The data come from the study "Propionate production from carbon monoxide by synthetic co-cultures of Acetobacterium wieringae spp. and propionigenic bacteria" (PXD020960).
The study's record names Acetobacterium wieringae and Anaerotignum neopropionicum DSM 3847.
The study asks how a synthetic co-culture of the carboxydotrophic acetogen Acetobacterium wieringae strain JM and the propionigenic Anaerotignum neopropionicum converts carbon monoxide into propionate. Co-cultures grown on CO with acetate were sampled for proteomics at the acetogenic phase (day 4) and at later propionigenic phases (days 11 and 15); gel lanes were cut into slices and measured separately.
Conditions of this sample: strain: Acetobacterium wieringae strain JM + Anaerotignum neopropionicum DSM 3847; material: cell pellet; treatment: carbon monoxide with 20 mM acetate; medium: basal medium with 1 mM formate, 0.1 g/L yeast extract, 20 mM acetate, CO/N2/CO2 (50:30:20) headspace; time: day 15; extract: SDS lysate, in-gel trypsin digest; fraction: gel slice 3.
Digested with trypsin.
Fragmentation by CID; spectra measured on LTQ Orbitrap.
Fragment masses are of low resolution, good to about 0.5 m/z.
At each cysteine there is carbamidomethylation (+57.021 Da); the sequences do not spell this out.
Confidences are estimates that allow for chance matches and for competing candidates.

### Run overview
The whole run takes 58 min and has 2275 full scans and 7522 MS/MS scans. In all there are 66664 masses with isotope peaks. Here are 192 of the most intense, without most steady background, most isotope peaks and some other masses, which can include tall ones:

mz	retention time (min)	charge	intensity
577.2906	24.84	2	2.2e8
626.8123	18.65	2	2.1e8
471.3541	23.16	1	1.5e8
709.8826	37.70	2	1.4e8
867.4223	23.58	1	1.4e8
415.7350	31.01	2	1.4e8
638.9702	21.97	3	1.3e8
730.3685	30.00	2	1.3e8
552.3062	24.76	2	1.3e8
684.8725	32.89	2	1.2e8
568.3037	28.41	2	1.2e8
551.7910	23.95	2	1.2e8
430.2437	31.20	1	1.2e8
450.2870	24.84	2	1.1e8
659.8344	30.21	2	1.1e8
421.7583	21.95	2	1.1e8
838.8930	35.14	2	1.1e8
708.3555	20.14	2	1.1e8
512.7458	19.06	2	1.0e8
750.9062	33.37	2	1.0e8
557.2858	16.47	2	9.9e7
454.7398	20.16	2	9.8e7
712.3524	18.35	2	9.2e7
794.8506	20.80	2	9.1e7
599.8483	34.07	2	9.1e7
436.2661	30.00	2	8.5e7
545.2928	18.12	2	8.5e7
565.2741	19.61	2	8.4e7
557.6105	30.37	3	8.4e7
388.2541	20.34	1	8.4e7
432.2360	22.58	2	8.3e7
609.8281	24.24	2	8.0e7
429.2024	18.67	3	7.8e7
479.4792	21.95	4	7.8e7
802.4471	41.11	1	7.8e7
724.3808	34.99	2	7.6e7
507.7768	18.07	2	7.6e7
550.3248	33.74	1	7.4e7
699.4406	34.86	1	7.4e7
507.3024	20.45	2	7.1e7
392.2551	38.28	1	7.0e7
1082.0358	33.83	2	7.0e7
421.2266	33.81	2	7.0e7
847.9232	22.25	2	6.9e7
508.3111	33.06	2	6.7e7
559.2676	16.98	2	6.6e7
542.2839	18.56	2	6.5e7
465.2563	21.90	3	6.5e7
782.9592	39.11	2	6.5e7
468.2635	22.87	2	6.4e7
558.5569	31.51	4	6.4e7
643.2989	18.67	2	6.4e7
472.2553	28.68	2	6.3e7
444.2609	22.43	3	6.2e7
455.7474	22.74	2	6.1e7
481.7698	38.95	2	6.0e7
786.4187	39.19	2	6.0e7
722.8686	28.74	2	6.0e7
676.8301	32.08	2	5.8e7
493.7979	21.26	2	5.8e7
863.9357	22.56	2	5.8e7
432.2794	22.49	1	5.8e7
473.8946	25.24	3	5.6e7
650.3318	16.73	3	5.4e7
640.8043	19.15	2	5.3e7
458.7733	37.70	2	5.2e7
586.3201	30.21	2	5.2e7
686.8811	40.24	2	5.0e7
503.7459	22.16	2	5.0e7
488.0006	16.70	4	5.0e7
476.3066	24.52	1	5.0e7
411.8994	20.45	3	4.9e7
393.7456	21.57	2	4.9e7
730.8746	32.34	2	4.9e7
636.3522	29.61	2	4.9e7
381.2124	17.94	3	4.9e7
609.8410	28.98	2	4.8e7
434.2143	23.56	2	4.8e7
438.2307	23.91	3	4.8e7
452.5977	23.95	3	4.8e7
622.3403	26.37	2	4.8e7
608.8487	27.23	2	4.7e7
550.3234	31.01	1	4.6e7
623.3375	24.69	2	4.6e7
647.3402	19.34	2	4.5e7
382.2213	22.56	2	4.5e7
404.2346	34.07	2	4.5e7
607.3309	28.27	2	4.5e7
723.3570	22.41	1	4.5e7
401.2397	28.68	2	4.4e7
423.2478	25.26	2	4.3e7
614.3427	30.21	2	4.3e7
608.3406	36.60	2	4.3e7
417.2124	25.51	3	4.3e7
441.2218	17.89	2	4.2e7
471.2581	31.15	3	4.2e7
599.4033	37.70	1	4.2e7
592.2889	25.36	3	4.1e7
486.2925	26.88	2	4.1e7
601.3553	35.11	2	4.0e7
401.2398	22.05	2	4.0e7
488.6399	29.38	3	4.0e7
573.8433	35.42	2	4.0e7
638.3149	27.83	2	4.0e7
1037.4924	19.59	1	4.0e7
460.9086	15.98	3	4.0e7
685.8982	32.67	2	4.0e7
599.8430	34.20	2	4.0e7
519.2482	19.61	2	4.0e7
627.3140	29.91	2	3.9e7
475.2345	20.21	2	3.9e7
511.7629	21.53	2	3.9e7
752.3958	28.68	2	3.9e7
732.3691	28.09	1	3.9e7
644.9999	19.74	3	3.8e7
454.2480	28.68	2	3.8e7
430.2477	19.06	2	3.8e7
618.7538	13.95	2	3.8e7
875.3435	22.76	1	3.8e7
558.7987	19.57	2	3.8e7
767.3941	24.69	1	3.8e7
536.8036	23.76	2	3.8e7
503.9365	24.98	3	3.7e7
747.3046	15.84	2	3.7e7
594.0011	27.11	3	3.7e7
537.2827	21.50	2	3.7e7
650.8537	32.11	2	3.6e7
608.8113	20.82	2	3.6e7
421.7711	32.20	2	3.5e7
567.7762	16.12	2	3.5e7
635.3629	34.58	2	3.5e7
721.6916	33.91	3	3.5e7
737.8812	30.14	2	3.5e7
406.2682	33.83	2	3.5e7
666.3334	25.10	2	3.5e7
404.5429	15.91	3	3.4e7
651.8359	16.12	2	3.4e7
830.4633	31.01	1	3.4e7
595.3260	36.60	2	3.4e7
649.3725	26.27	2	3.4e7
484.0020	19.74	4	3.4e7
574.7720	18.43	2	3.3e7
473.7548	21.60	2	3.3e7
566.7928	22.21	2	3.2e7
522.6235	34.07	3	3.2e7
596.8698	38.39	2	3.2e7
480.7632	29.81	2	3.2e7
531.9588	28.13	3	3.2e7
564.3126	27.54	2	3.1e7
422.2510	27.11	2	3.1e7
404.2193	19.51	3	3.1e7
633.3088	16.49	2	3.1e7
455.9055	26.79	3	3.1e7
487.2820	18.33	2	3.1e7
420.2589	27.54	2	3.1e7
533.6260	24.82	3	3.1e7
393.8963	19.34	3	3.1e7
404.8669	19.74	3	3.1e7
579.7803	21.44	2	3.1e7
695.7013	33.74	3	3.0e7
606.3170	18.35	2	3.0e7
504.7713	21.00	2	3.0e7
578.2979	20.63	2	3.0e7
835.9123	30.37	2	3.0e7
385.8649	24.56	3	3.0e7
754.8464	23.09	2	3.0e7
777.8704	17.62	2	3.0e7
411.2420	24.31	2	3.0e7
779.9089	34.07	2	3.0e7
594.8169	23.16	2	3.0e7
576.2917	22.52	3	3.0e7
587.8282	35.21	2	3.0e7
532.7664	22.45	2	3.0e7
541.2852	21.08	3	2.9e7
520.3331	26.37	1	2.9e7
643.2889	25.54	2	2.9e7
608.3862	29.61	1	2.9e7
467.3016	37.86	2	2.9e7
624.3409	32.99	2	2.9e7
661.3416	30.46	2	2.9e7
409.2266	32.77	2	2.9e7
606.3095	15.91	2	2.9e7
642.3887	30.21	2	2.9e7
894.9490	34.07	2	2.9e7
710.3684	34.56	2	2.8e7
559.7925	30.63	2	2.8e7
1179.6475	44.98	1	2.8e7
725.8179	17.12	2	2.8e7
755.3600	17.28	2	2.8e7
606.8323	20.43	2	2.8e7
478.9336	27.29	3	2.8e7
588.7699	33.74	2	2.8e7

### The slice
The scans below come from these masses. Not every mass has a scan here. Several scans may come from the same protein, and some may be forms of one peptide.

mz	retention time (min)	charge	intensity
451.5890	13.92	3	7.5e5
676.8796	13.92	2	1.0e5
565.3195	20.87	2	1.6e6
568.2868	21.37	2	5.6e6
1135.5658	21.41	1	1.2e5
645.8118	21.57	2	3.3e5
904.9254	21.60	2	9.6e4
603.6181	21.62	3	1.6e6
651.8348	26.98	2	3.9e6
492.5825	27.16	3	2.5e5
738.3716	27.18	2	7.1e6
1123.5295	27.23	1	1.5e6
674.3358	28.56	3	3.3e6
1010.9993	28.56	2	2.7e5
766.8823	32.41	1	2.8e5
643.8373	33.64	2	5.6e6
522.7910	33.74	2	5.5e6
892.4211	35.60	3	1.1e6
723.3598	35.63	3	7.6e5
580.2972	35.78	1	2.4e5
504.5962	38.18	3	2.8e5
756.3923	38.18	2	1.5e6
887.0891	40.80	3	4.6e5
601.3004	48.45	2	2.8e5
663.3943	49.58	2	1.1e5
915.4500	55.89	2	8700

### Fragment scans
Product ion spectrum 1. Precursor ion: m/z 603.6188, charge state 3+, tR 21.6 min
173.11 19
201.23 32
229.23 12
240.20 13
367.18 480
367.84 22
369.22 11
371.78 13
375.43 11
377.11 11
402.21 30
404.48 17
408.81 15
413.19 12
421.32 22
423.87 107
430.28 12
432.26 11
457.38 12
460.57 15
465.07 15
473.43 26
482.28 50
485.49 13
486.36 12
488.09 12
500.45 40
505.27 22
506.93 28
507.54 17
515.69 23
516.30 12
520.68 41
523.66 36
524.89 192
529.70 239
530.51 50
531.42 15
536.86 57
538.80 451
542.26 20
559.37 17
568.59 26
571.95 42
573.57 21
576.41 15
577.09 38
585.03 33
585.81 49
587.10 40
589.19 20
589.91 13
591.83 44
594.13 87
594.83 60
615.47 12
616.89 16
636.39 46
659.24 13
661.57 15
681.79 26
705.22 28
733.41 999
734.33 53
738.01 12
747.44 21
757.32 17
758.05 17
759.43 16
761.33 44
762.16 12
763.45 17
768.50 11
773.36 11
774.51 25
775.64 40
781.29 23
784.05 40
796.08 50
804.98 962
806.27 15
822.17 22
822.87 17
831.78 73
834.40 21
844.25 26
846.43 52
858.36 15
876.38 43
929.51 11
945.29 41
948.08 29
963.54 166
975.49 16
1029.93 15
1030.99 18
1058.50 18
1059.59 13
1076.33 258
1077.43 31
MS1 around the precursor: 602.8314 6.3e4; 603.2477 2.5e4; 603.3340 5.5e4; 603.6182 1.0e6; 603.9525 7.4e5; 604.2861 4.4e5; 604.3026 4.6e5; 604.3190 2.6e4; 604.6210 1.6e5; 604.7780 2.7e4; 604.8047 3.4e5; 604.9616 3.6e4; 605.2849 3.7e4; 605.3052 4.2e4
Labelled peaks: y5 (636.39), y6 (733.41), y6++ (367.18), y7 (846.43), y7++ (423.87), y13++ (804.98), b2 (201.23), b6 (705.22), b7 (834.40), b8 (963.54), b8++ (482.28), b9 (1076.33), b9++ (538.80), b9-H2O++ (529.70), y6 M+1 (734.33), b9 M+1 (1077.43)
Proposed peptide: SLSCEKEELPECVTK
Confidence in the match: confident
Source protein: Twitching motility protein PilT (FXB42_14000, A0A5D0WIJ7, Acetobacterium wieringae)

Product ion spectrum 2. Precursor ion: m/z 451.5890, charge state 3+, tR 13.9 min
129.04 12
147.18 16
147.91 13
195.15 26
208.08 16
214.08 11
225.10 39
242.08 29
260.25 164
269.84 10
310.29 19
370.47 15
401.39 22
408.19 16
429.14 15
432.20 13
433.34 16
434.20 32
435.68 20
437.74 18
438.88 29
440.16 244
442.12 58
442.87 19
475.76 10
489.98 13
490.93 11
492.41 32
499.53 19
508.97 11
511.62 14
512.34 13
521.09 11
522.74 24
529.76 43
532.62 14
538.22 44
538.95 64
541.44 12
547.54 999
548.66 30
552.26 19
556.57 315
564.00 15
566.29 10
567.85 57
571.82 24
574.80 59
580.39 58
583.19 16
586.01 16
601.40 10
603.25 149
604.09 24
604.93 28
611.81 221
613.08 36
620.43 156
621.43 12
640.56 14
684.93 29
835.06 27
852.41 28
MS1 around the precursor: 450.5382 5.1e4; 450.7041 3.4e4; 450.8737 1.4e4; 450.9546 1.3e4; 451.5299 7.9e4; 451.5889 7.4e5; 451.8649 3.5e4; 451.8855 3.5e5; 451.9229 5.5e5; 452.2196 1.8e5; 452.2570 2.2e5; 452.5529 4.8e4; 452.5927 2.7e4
Labelled peaks: y2 (260.25), y7++ (435.68), y8++ (492.41), y9++ (556.57), y10++ (620.43), b9++ (547.54), b2-NH3 (225.10), y10-NH3++ or y10-H2O++ (611.81)
Proposed peptide: IQQLTEKHDIK
Confidence in the match: confident
Source protein: Twitching motility protein PilT (FXB42_14000, A0A5D0WIJ7, Acetobacterium wieringae)

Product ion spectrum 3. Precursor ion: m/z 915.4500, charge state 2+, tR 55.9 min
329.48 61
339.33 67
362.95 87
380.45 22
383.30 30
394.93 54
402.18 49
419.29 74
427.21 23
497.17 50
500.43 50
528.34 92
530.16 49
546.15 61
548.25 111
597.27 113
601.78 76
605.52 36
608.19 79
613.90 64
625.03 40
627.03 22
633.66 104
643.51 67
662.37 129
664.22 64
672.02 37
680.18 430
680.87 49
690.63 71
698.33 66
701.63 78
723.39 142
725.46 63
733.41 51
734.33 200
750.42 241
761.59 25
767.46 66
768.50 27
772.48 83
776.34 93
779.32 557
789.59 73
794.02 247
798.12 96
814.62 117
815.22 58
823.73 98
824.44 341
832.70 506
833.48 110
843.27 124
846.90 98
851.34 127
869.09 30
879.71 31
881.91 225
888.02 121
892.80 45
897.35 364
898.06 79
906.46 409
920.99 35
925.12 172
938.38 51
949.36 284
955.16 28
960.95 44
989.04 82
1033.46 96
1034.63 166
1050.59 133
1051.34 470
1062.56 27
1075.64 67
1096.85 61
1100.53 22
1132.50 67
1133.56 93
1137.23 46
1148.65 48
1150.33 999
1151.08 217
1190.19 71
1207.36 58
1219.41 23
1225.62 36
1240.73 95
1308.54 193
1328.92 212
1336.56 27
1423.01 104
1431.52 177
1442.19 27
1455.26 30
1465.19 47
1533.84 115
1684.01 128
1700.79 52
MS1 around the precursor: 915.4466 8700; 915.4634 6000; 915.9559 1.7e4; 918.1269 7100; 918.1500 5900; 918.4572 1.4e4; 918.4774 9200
Labelled peaks: y6 (680.18), y7 (779.32), y9 (949.36), y11 (1225.62), b3 (362.95), b6 (734.33), b8 (938.38), b9 (1051.34), b10 (1150.33), b12 (1308.54), y12-H2O (1336.56), b9-H2O (1033.46), b10-H2O (1132.50), precursor-H2O++ (906.46)
Proposed peptide: FTNLEEFGIVGTDQLF
Confidence in the match: confident
Source protein: Twitching motility protein PilT (FXB42_14000, A0A5D0WIJ7, Acetobacterium wieringae)

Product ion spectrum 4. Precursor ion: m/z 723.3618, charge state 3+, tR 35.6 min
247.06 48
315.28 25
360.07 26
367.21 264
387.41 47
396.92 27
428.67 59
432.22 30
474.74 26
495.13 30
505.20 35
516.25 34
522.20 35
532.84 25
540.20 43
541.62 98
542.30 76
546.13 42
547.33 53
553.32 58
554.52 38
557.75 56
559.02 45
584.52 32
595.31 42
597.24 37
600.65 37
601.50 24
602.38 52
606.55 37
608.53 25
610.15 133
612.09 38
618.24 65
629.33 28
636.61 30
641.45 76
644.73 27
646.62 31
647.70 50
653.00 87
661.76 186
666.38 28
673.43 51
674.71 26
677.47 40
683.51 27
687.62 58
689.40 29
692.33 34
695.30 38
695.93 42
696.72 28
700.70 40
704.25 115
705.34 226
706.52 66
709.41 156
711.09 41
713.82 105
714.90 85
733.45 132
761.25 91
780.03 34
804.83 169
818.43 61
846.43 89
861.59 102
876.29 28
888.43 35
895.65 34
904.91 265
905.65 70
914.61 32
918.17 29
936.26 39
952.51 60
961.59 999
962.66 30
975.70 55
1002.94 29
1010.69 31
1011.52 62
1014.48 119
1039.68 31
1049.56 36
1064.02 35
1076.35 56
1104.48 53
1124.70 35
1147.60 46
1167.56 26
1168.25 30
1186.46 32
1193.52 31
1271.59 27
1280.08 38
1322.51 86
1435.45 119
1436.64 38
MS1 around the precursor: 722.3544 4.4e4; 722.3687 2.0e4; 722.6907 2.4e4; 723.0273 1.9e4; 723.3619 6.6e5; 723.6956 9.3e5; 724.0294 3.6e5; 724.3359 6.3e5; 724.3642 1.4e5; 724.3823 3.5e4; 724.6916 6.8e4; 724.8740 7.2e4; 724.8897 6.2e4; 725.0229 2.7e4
Compared with scan 1, this peptide measures about 359.23 Da heavier. Shared peaks include that scan's y6, y6++, y7 and y13++. Shifted by that mass, divided by the ion's charge: that scan's b7 to 1193.52 (b10 here), b8 to 1322.51 (b11 here), b8++ to 661.76 (b11++ here), b9 to 1435.45 (b12 here).
Labelled peaks: y6 (733.45), y6++ (367.21), y7 (846.43), y9 (1104.48), y12++ (761.25), y13++ (804.83), y14++ (861.59), y15++ (904.91), y16++ (961.59), b2 (247.06), b3 (360.07), b8 (936.26), b10 (1193.52), b11 (1322.51), b11++ (661.76), b12 (1435.45), y5-H2O (618.24), b5-H2O (542.30), b6-H2O (629.33), b11-H2O++ (653.00), b12-H2O++ (709.41), b12 M+1 (1436.64)
Proposed peptide: FVLSLSCEKEELPECVTK
Confidence in the match: confident
Source protein: Twitching motility protein PilT (FXB42_14000, A0A5D0WIJ7, Acetobacterium wieringae)

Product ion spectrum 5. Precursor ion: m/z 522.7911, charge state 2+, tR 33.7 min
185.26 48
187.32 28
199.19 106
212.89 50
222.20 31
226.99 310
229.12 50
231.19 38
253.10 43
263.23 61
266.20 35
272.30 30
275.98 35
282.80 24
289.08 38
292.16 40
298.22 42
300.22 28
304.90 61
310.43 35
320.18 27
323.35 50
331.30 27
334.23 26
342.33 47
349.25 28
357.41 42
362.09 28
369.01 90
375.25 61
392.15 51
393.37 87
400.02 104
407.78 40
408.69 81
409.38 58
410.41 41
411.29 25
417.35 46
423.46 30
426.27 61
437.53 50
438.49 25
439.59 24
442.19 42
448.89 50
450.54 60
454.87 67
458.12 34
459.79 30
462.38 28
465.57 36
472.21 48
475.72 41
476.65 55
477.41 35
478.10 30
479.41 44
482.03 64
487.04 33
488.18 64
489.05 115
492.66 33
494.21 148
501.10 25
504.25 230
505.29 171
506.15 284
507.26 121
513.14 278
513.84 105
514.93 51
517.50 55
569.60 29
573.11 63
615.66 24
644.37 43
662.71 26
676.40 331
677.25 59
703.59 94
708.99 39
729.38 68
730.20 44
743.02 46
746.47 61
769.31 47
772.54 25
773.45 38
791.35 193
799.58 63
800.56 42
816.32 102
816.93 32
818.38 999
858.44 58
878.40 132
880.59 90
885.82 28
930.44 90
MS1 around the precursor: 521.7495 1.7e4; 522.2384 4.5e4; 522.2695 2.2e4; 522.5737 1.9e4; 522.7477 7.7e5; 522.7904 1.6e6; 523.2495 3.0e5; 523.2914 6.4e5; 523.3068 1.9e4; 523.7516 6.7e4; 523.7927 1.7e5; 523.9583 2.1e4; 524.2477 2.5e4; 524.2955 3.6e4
Labelled peaks: none
Proposed peptide: no peptide assigned

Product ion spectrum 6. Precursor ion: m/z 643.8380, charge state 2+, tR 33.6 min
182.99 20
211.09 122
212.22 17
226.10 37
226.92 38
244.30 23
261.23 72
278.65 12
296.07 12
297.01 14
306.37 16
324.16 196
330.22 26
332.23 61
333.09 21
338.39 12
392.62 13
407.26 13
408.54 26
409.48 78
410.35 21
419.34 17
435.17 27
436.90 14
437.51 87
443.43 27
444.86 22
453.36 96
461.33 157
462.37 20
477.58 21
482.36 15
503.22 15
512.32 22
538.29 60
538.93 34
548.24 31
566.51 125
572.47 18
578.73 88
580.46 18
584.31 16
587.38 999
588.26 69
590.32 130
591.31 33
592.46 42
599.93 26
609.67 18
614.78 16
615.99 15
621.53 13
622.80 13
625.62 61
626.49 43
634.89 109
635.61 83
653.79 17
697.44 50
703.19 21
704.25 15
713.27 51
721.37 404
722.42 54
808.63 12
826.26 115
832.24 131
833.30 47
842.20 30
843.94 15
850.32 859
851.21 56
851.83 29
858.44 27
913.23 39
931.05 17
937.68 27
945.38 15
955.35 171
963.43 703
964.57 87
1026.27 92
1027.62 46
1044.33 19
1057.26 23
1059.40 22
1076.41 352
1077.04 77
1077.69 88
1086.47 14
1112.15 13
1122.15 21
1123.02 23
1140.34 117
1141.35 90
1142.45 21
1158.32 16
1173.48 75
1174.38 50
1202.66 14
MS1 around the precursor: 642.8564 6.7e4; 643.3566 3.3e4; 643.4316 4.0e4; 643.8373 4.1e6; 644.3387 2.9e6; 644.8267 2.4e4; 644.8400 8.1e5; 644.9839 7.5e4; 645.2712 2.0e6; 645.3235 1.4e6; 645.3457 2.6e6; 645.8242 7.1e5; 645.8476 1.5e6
Labelled peaks: y2 (261.23), y3 (332.23), y4 (461.33), y5 (590.32), y6 (721.37), y7 (850.32), y8 (963.43), y9 (1076.41), y10 (1173.48), y10++ (587.38), b2 (211.09), b3 (324.16), b4 (437.51), b5 (566.51), b6 (697.44), b7 (826.26), b8 (955.35), b9 (1026.27), b10 (1140.34), y6-H2O (703.19), y7-H2O (832.24), y9-NH3 (1059.40), b5-H2O (548.24), a5 (538.29), precursor-H2O++ (634.89), precursor-NH3++ (635.61), y4 M+1 (462.37), y5 M+1 (591.31), y6 M+1 (722.42), y7 M+1 (851.21), y8 M+1 (964.57), b10 M+1 (1141.35), y10 M+1 (1174.38)
Proposed peptide: LPLIEMEEANK
Confidence in the match: confident
Source protein: 4-hydroxy-tetrahydrodipicolinate synthase (dapA, A0ABY6HC06, Acetobacterium wieringae)

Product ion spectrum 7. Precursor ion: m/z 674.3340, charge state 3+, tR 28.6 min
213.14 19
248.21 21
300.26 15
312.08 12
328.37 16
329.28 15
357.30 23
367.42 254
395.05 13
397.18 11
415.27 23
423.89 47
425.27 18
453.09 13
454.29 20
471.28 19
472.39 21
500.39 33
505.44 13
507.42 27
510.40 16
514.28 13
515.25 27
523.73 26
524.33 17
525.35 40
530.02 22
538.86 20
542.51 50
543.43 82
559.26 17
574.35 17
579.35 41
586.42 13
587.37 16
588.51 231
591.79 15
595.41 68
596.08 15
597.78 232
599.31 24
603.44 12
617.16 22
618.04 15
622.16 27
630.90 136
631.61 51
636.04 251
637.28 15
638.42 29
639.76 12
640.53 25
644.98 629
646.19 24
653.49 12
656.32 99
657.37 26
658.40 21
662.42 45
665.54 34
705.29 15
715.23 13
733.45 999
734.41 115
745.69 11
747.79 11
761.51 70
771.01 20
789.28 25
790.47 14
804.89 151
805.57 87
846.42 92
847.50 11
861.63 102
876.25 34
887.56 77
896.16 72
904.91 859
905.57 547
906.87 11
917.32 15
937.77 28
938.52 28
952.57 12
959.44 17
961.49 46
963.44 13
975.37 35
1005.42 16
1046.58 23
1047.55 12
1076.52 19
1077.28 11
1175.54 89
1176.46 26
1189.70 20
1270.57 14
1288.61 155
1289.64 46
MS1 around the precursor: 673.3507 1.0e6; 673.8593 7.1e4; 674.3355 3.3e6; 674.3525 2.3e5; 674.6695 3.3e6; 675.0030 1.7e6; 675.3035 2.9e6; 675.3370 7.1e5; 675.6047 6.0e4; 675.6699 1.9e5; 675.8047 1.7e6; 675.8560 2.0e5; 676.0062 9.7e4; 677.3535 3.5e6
Compared with scan 4, the neutral mass is about 147.08 Da lighter. The peaks in common include that scan's y6, y6++, y7, y13++, y14++, y15++ and y16++. Shifted by that mass, divided by the ion's charge: scan 4's b8 to 789.28 (b7 here), b10 to 1046.58 (b9 here), b11 to 1175.54 (b10 here), b11++ to 588.51 (b10++ here), b12 to 1288.61 (b11 here).
Labelled peaks: y2 (248.21), y6 (733.45), y6++ (367.42), y7 (846.42), y7++ (423.89), y8 (975.37), y13++ (804.89), y14++ (861.63), y15++ (904.91), y16++ (961.49), b5 (500.39), b7 (789.28), b9 (1046.58), b9++ (523.73), b10 (1175.54), b10++ (588.51), b11 (1288.61), b11++ (644.98), b15++ (887.56), y15-H2O+++ (597.78), b10-H2O++ (579.35), b11-H2O++ (636.04), y6 M+1 (734.41), b7 M+1 (790.47), y7 M+1 (847.50), b9 M+1 (1047.55), b10 M+1 (1176.46), b11 M+1 (1289.64)
Proposed peptide: VLSLSCEKEELPECVTK
Confidence in the match: confident
Source protein: Twitching motility protein PilT (FXB42_14000, A0A5D0WIJ7, Acetobacterium wieringae)

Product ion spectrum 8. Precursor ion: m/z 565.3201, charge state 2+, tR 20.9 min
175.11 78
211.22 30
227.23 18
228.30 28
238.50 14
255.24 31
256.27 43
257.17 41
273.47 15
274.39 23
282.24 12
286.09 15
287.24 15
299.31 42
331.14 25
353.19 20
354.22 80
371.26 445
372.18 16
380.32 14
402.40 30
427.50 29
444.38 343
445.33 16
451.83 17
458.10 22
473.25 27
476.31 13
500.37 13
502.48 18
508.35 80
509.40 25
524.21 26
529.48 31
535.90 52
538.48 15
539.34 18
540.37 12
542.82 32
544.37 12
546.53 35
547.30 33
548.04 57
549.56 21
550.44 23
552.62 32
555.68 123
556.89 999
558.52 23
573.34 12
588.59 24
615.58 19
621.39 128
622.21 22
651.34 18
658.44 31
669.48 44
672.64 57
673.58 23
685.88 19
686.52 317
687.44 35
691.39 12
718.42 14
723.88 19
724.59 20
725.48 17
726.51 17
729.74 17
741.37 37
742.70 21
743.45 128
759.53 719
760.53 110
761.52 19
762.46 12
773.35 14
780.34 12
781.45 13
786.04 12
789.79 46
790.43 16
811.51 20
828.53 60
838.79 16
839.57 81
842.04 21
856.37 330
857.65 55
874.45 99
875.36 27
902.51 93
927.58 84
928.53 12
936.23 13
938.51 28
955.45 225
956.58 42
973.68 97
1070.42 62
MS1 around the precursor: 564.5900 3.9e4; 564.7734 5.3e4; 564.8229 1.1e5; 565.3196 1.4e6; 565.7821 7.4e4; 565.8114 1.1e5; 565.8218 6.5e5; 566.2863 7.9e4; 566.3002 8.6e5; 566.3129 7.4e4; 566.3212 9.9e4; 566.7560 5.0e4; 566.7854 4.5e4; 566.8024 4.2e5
Labelled peaks: none
Proposed peptide: no peptide assigned

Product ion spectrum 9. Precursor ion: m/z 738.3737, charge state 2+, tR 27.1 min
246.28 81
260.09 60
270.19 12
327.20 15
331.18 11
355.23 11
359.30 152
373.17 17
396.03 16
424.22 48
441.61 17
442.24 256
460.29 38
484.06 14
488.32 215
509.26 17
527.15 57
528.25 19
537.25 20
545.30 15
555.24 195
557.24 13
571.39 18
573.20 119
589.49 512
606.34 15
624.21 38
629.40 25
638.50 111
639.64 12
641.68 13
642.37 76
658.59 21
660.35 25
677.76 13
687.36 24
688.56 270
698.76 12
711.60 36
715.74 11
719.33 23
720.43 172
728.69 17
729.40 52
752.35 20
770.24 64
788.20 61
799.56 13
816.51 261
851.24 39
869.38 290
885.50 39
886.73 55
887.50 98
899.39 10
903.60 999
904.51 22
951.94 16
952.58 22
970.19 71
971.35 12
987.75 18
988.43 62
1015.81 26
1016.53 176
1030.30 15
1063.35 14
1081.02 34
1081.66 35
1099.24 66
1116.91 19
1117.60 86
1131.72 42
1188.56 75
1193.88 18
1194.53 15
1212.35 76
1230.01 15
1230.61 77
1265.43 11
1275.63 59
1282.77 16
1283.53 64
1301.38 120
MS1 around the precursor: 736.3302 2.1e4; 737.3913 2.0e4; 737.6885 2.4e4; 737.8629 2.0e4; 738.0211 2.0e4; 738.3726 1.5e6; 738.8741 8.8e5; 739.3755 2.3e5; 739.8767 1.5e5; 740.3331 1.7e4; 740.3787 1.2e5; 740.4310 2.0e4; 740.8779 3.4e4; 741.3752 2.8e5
Labelled peaks: y2 (246.28), y3 (359.30), y4 (488.32), y5 (589.49), y6 (688.56), y7 (816.51), y8 (903.60), y9 (1016.53), y10 (1131.72), y11 (1188.56), y12 (1275.63), y12++ (638.50), b5 (460.29), b6 (573.20), b7 (660.35), b8 (788.20), b9 (887.50), b10 (988.43), b11 (1117.60), b12 (1230.61), b13 (1301.38), y8-H2O (885.50), b5-H2O (442.24), b6-H2O (555.24), b7-H2O (642.37), b9-H2O (869.38), b13-H2O (1283.53), a3 (260.09), precursor-H2O++ (729.40), y8 M+1 (904.51)
Proposed peptide: EASGDISQVTEIAR
Confidence in the match: confident
Source protein: 4-hydroxy-tetrahydrodipicolinate synthase (dapA, A0ABY6HC06, Acetobacterium wieringae)

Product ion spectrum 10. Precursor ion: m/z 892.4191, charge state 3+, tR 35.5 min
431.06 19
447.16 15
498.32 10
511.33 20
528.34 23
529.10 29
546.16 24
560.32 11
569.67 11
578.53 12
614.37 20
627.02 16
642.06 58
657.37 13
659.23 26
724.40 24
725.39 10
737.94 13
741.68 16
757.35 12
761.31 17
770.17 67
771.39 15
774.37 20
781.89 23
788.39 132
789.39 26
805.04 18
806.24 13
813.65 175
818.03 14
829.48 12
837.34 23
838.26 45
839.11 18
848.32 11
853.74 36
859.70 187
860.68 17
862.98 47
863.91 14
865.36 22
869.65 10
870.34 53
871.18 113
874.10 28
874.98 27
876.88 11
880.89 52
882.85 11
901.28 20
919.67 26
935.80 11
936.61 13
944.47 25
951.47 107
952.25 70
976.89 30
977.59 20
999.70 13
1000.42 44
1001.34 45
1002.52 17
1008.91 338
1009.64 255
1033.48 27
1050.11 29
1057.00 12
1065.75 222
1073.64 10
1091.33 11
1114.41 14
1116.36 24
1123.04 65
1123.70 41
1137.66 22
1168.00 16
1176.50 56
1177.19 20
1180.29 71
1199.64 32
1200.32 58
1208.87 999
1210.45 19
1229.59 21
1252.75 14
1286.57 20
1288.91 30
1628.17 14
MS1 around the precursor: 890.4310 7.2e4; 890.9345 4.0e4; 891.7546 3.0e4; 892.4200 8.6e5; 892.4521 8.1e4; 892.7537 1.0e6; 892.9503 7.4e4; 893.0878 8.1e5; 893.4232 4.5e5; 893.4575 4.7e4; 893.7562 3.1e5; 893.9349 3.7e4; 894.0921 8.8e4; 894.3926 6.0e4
Labelled peaks: y8 (788.39), y16++ (813.65), y18++ (951.47), y19++ (1008.91), y20++ (1065.75), y22++ (1180.29), y23++ (1208.87), y24++ (1288.91), y24+++ (859.70), b5 (546.16), b6 (659.23), b7 (774.37), b15++ (838.26), b17++ (944.47), b5-NH3 (529.10), b8-NH3 (870.34), b9-NH3 (1033.48), b11-H2O (1176.50), y8 M+1 (789.39)
Proposed peptide: VCGNDIDIYSGNDDHVLPIM(ox)AVGGK
Confidence in the match: confident
Source protein: 4-hydroxy-tetrahydrodipicolinate synthase (dapA, A0ABY6HC06, Acetobacterium wieringae)

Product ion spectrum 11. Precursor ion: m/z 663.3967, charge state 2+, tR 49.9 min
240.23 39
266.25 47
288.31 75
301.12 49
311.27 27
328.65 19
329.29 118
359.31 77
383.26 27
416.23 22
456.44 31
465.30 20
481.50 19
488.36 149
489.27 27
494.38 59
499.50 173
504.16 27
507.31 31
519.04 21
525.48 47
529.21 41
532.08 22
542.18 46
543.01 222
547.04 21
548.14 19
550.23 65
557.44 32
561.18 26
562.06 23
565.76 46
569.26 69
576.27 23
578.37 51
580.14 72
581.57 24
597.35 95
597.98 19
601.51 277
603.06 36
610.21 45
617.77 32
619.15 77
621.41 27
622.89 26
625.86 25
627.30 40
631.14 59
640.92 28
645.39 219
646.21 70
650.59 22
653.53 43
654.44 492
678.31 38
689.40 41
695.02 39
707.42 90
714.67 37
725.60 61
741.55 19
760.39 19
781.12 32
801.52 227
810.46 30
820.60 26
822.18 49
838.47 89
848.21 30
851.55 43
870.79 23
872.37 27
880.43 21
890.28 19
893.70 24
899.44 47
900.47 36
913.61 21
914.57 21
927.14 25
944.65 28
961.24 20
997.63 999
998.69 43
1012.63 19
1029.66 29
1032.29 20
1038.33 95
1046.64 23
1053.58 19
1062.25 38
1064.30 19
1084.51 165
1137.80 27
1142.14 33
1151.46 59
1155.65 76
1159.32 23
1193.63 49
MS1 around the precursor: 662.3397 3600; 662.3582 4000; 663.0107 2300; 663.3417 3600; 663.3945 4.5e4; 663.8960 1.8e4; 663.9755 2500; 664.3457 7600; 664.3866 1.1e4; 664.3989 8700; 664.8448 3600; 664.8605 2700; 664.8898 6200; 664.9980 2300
Labelled peaks: y2 (288.31), y3 (359.31), y4 (488.36), y5 (601.51), y7 (801.52), y9 (997.63), y9++ (499.50), y10 (1084.51), y10++ (543.01), y11 (1155.65), b4 (329.29), b6 (525.48), b8 (725.60), b9 (838.47), b11 (1038.33), y11-H2O (1137.80), b4-H2O (311.27), b6-H2O (507.31), b8-H2O (707.42), b9-H2O (820.60), a4 (301.12), precursor-H2O++ (654.44), y4 M+1 (489.27), y9 M+1 (998.69)
Proposed peptide: GLASPVSLIEAIR
Confidence in the match: confident
Source protein: 4-hydroxythreonine-4-phosphate dehydrogenase 2 (pdxA2, A0A1F2PGT2, Acetobacterium wieringae)

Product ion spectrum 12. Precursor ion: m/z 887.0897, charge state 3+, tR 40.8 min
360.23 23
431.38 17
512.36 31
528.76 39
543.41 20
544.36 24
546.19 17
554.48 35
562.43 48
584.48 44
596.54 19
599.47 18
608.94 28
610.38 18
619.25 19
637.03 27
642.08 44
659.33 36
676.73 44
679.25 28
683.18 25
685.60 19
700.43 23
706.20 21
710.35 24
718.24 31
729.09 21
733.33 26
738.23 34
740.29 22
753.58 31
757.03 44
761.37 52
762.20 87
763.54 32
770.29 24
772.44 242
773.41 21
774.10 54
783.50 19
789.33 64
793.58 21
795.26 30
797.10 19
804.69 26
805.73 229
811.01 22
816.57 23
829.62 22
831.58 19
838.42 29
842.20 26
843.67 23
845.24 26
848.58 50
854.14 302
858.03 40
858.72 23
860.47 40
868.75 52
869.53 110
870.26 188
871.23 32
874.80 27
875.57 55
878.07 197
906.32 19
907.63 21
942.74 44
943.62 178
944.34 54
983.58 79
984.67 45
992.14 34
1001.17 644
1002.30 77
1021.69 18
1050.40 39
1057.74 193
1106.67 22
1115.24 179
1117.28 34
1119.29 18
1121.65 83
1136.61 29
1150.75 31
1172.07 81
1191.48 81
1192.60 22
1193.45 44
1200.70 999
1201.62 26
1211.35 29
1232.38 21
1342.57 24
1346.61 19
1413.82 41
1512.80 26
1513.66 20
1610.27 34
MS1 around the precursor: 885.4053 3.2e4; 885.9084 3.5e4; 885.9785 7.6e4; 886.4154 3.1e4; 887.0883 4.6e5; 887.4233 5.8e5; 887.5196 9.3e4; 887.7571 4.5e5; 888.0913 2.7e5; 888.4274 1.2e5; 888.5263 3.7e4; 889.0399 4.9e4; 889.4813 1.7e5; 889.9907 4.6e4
Relative to scan 10, this peptide measures about 15.99 Da lighter. Shared peaks include scan 10's b5, b6 and b15++. Shifted by that mass, divided by the ion's charge: scan 10's y8 to 772.44, y16++ to 805.73, y18++ to 943.62, y19++ to 1001.17, y20++ to 1057.74.
Labelled peaks: y4 (360.23), y6 (562.43), y8 (772.44), y11 (1121.65), y14++ (733.33), y15++ (762.20), y16++ (805.73), y18++ (943.62), y19++ (1001.17), y20++ (1057.74), y22++ (1172.07), y23++ (1200.70), y24+++ (854.14), b5 (546.19), b6 (659.33), b9 (1050.40), b15++ (838.42), b21++ (1150.75), y17-H2O++ (878.07), b8-H2O (869.53), b8-NH3 (870.26), y21++ or b20++ (1115.24), y8 M+1 (773.41), b8-NH3 M+1 (871.23)
Proposed peptide: VCGNDIDIYSGNDDHVLPIMAVGGK
Confidence in the match: confident
Source protein: 4-hydroxy-tetrahydrodipicolinate synthase (dapA, A0ABY6HC06, Acetobacterium wieringae)

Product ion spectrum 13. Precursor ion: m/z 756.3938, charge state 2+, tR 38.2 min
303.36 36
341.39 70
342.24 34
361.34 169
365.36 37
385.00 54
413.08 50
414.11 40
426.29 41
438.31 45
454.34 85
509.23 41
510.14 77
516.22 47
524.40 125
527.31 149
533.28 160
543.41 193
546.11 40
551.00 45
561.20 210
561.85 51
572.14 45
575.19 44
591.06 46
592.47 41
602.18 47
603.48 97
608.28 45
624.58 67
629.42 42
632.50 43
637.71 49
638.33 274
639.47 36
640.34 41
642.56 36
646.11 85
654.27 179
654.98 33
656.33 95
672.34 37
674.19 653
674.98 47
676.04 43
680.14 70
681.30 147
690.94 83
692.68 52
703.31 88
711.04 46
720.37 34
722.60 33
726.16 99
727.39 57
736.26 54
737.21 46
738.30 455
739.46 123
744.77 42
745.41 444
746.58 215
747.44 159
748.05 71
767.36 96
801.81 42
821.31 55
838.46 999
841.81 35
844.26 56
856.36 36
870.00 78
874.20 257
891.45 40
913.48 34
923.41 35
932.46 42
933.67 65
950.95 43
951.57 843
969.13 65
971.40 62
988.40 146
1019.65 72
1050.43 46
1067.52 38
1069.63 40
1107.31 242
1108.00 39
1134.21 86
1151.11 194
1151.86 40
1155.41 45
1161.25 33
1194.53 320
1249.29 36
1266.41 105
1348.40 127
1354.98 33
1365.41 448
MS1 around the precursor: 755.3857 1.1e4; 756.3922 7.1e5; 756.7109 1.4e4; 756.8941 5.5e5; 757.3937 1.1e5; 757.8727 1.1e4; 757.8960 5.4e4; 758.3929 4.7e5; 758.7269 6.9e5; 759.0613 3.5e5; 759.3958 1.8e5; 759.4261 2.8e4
Labelled peaks: y3 (361.34), y4 (524.40), y5 (638.33), y6 (767.36), y7 (838.46), y8 (951.57), y9 (1050.43), y10 (1107.31), y11 (1194.53), y12++ (654.27), b6 (561.20), b7 (674.19), b8 (745.41), b9 (874.20), b10 (988.40), b12 (1266.41), b13 (1365.41), y7-NH3 (821.31), b7-H2O (656.33), b9-H2O (856.36), b10-NH3 (971.40), b13-NH3 (1348.40), a6 (533.28), y5 M+1 (639.47), b8 M+1 (746.58)
Proposed peptide: GFISGVIAENYDVK
Confidence in the match: confident
Source protein: Twitching motility protein PilT (FXB42_14000, A0A5D0WIJ7, Acetobacterium wieringae)

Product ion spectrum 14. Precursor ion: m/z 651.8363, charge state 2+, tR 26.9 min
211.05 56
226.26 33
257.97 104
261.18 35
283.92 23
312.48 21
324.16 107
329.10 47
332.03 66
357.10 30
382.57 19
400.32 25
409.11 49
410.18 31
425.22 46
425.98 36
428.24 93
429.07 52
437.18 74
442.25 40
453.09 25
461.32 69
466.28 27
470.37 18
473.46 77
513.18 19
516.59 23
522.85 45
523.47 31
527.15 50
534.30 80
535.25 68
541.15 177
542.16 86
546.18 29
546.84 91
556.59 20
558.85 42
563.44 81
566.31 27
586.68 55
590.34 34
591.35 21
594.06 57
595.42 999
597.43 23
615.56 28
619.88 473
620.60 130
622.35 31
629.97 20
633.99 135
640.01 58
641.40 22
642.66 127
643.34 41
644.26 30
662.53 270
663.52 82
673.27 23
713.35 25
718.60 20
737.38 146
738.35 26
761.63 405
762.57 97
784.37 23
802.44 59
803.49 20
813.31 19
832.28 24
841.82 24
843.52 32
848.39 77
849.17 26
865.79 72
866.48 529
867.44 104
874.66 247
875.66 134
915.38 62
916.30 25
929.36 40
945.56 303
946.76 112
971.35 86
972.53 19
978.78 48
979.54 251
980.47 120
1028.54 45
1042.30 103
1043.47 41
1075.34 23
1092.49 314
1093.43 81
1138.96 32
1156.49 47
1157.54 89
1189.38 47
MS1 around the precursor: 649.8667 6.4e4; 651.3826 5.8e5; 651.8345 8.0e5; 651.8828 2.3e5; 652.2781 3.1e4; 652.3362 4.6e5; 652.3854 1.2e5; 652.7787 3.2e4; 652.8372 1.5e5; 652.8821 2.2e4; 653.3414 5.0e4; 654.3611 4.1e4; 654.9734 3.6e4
Against scan 6, the neutral mass is about 16.00 Da heavier. The peaks in common include that scan's b2, b3, b4, b5, y2, y4 and y5. Shifted by that mass: scan 6's b6 to 713.35, b8 to 971.35, b9 to 1042.30, b10 to 1156.49, y6 to 737.38.
Labelled peaks: y2 (261.18), y4 (461.32), y5 (590.34), y6 (737.38), y7 (866.48), y8 (979.54), y9 (1092.49), y9++ (546.84), y10++ (595.42), b2 (211.05), b3 (324.16), b4 (437.18), b5 (566.31), b6 (713.35), b8 (971.35), b9 (1042.30), b10 (1156.49), y7-H2O (848.39), precursor-H2O++ (642.66), y6 M+1 (738.35), y7 M+1 (867.44), b8 M+1 (972.53), y8 M+1 (980.47), b9 M+1 (1043.47), y9 M+1 (1093.43)
Proposed peptide: LPLIEM(ox)EEANK
Confidence in the match: confident
Source protein: 4-hydroxy-tetrahydrodipicolinate synthase (dapA, A0ABY6HC06, Acetobacterium wieringae)

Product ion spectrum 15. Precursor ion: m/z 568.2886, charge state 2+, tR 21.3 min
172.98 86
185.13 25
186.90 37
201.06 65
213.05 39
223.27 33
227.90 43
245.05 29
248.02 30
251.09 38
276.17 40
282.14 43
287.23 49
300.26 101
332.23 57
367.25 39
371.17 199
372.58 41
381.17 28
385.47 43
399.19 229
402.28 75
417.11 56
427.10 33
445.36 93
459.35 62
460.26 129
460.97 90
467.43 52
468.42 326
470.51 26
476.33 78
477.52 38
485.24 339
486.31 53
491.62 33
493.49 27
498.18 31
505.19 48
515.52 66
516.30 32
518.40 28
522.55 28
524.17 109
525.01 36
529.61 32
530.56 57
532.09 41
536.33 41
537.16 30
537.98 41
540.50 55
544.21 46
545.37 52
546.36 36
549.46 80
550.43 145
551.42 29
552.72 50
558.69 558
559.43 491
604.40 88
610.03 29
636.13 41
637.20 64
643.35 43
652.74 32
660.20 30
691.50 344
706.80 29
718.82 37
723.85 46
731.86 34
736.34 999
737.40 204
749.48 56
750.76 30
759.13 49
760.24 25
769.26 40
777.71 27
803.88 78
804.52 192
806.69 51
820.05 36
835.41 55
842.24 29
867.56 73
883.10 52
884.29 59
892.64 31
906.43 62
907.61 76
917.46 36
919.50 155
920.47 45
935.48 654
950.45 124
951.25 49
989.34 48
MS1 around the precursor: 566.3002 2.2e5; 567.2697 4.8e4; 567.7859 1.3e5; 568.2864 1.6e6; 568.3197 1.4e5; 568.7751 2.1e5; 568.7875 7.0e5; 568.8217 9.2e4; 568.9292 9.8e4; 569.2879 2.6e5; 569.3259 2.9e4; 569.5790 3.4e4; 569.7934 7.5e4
Labelled peaks: y2 (276.17), y4 (476.33), y5 (604.40), y6 (691.50), y7 (804.52), y8 (935.48), y8++ (468.42), b3 (332.23), b4 (445.36), precursor-H2O++ (559.43)
Proposed peptide: SIMLSQEAEK
Confidence in the match: confident
Source protein: 4-hydroxy-tetrahydrodipicolinate synthase (dapA, A0ABY6HC06, Acetobacterium wieringae)

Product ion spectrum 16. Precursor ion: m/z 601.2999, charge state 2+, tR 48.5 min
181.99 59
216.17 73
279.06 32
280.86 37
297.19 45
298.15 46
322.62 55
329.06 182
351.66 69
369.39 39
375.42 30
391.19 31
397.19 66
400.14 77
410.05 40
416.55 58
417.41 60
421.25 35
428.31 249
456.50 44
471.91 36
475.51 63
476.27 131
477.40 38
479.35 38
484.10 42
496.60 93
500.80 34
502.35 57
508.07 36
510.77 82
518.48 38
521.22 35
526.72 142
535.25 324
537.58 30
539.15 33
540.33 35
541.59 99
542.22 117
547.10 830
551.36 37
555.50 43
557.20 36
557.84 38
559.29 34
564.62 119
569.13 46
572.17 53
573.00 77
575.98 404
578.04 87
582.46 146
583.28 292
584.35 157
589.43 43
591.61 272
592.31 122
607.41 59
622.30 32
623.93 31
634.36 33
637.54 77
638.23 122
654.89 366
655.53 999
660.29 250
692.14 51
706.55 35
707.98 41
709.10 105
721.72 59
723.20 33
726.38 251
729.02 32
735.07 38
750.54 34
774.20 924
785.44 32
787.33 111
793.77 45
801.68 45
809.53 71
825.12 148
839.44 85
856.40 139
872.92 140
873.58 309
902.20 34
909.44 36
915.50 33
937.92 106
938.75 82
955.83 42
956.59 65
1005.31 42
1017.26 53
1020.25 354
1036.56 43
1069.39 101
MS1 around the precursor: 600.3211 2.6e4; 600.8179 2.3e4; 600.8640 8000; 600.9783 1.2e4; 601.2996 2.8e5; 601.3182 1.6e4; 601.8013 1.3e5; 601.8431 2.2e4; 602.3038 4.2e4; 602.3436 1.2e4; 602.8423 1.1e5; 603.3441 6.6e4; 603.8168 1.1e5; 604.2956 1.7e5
Labelled peaks: y1 (181.99), y3 (476.27), y4 (547.10), y5 (660.29), y6 (774.20), b2 (216.17), b4 (428.31), b5 (542.22), b6 (655.53), b7 (726.38), b9 (1020.25), b6-NH3 (638.23), a4 (400.14), y2 or b3 (329.06), b8-NH3 or y7-NH3 (856.40), y7 or b8 (873.58), precursor-H2O++ (592.31), y3 M+1 (477.40)
Proposed peptide: TNLVNLAM(ox)FY
Confidence in the match: confident
Source protein: 4-hydroxy-tetrahydrodipicolinate synthase (dapA, A0ABY6HC06, Acetobacterium wieringae)

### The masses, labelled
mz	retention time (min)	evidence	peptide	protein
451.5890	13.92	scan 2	IQQLTEKHDIK	Twitching motility protein PilT (A0A5D0WIJ7)
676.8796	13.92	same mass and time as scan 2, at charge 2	IQQLTEKHDIK	Twitching motility protein PilT (A0A5D0WIJ7)
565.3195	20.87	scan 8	unknown	-
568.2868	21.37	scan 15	SIMLSQEAEK	dapA
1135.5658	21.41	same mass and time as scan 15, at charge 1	SIMLSQEAEK	dapA
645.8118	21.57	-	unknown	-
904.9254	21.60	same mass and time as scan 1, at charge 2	SLSCEKEELPECVTK	Twitching motility protein PilT (A0A5D0WIJ7)
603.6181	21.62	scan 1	SLSCEKEELPECVTK	Twitching motility protein PilT (A0A5D0WIJ7)
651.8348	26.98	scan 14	LPLIEM(ox)EEANK	dapA
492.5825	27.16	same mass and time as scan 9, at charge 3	EASGDISQVTEIAR	dapA
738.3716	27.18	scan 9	EASGDISQVTEIAR	dapA
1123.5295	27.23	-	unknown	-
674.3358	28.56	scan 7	VLSLSCEKEELPECVTK	Twitching motility protein PilT (A0A5D0WIJ7)
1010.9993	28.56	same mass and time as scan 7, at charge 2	VLSLSCEKEELPECVTK	Twitching motility protein PilT (A0A5D0WIJ7)
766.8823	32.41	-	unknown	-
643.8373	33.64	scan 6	LPLIEMEEANK	dapA
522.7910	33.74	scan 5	unknown	-
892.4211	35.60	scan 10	VCGNDIDIYSGNDDHVLPIM(ox)AVGGK	dapA
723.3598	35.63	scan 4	FVLSLSCEKEELPECVTK	Twitching motility protein PilT (A0A5D0WIJ7)
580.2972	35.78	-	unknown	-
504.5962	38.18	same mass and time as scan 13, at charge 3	GFISGVIAENYDVK	Twitching motility protein PilT (A0A5D0WIJ7)
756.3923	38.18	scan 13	GFISGVIAENYDVK	Twitching motility protein PilT (A0A5D0WIJ7)
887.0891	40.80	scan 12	VCGNDIDIYSGNDDHVLPIMAVGGK	dapA
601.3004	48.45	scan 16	TNLVNLAM(ox)FY	dapA
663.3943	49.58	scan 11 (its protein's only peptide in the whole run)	GLASPVSLIEAIR	pdxA2 (rests on one peptide)
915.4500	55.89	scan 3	FTNLEEFGIVGTDQLF	Twitching motility protein PilT (A0A5D0WIJ7)

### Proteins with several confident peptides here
- Scans 1, 2, 3, 4, 7 and 13: 6 peptides of Twitching motility protein PilT (FXB42_14000, A0A5D0WIJ7, Acetobacterium wieringae). These scans cover residues 51-80 and 106-134 of its 136 residues.
- Scans 6, 9, 10, 12, 14, 15 and 16: 5 peptides of 4-hydroxy-tetrahydrodipicolinate synthase (dapA, A0ABY6HC06, Acetobacterium wieringae). These scans cover residues 86-95, 163-201, 237-246 and 269-279 of its 292 residues.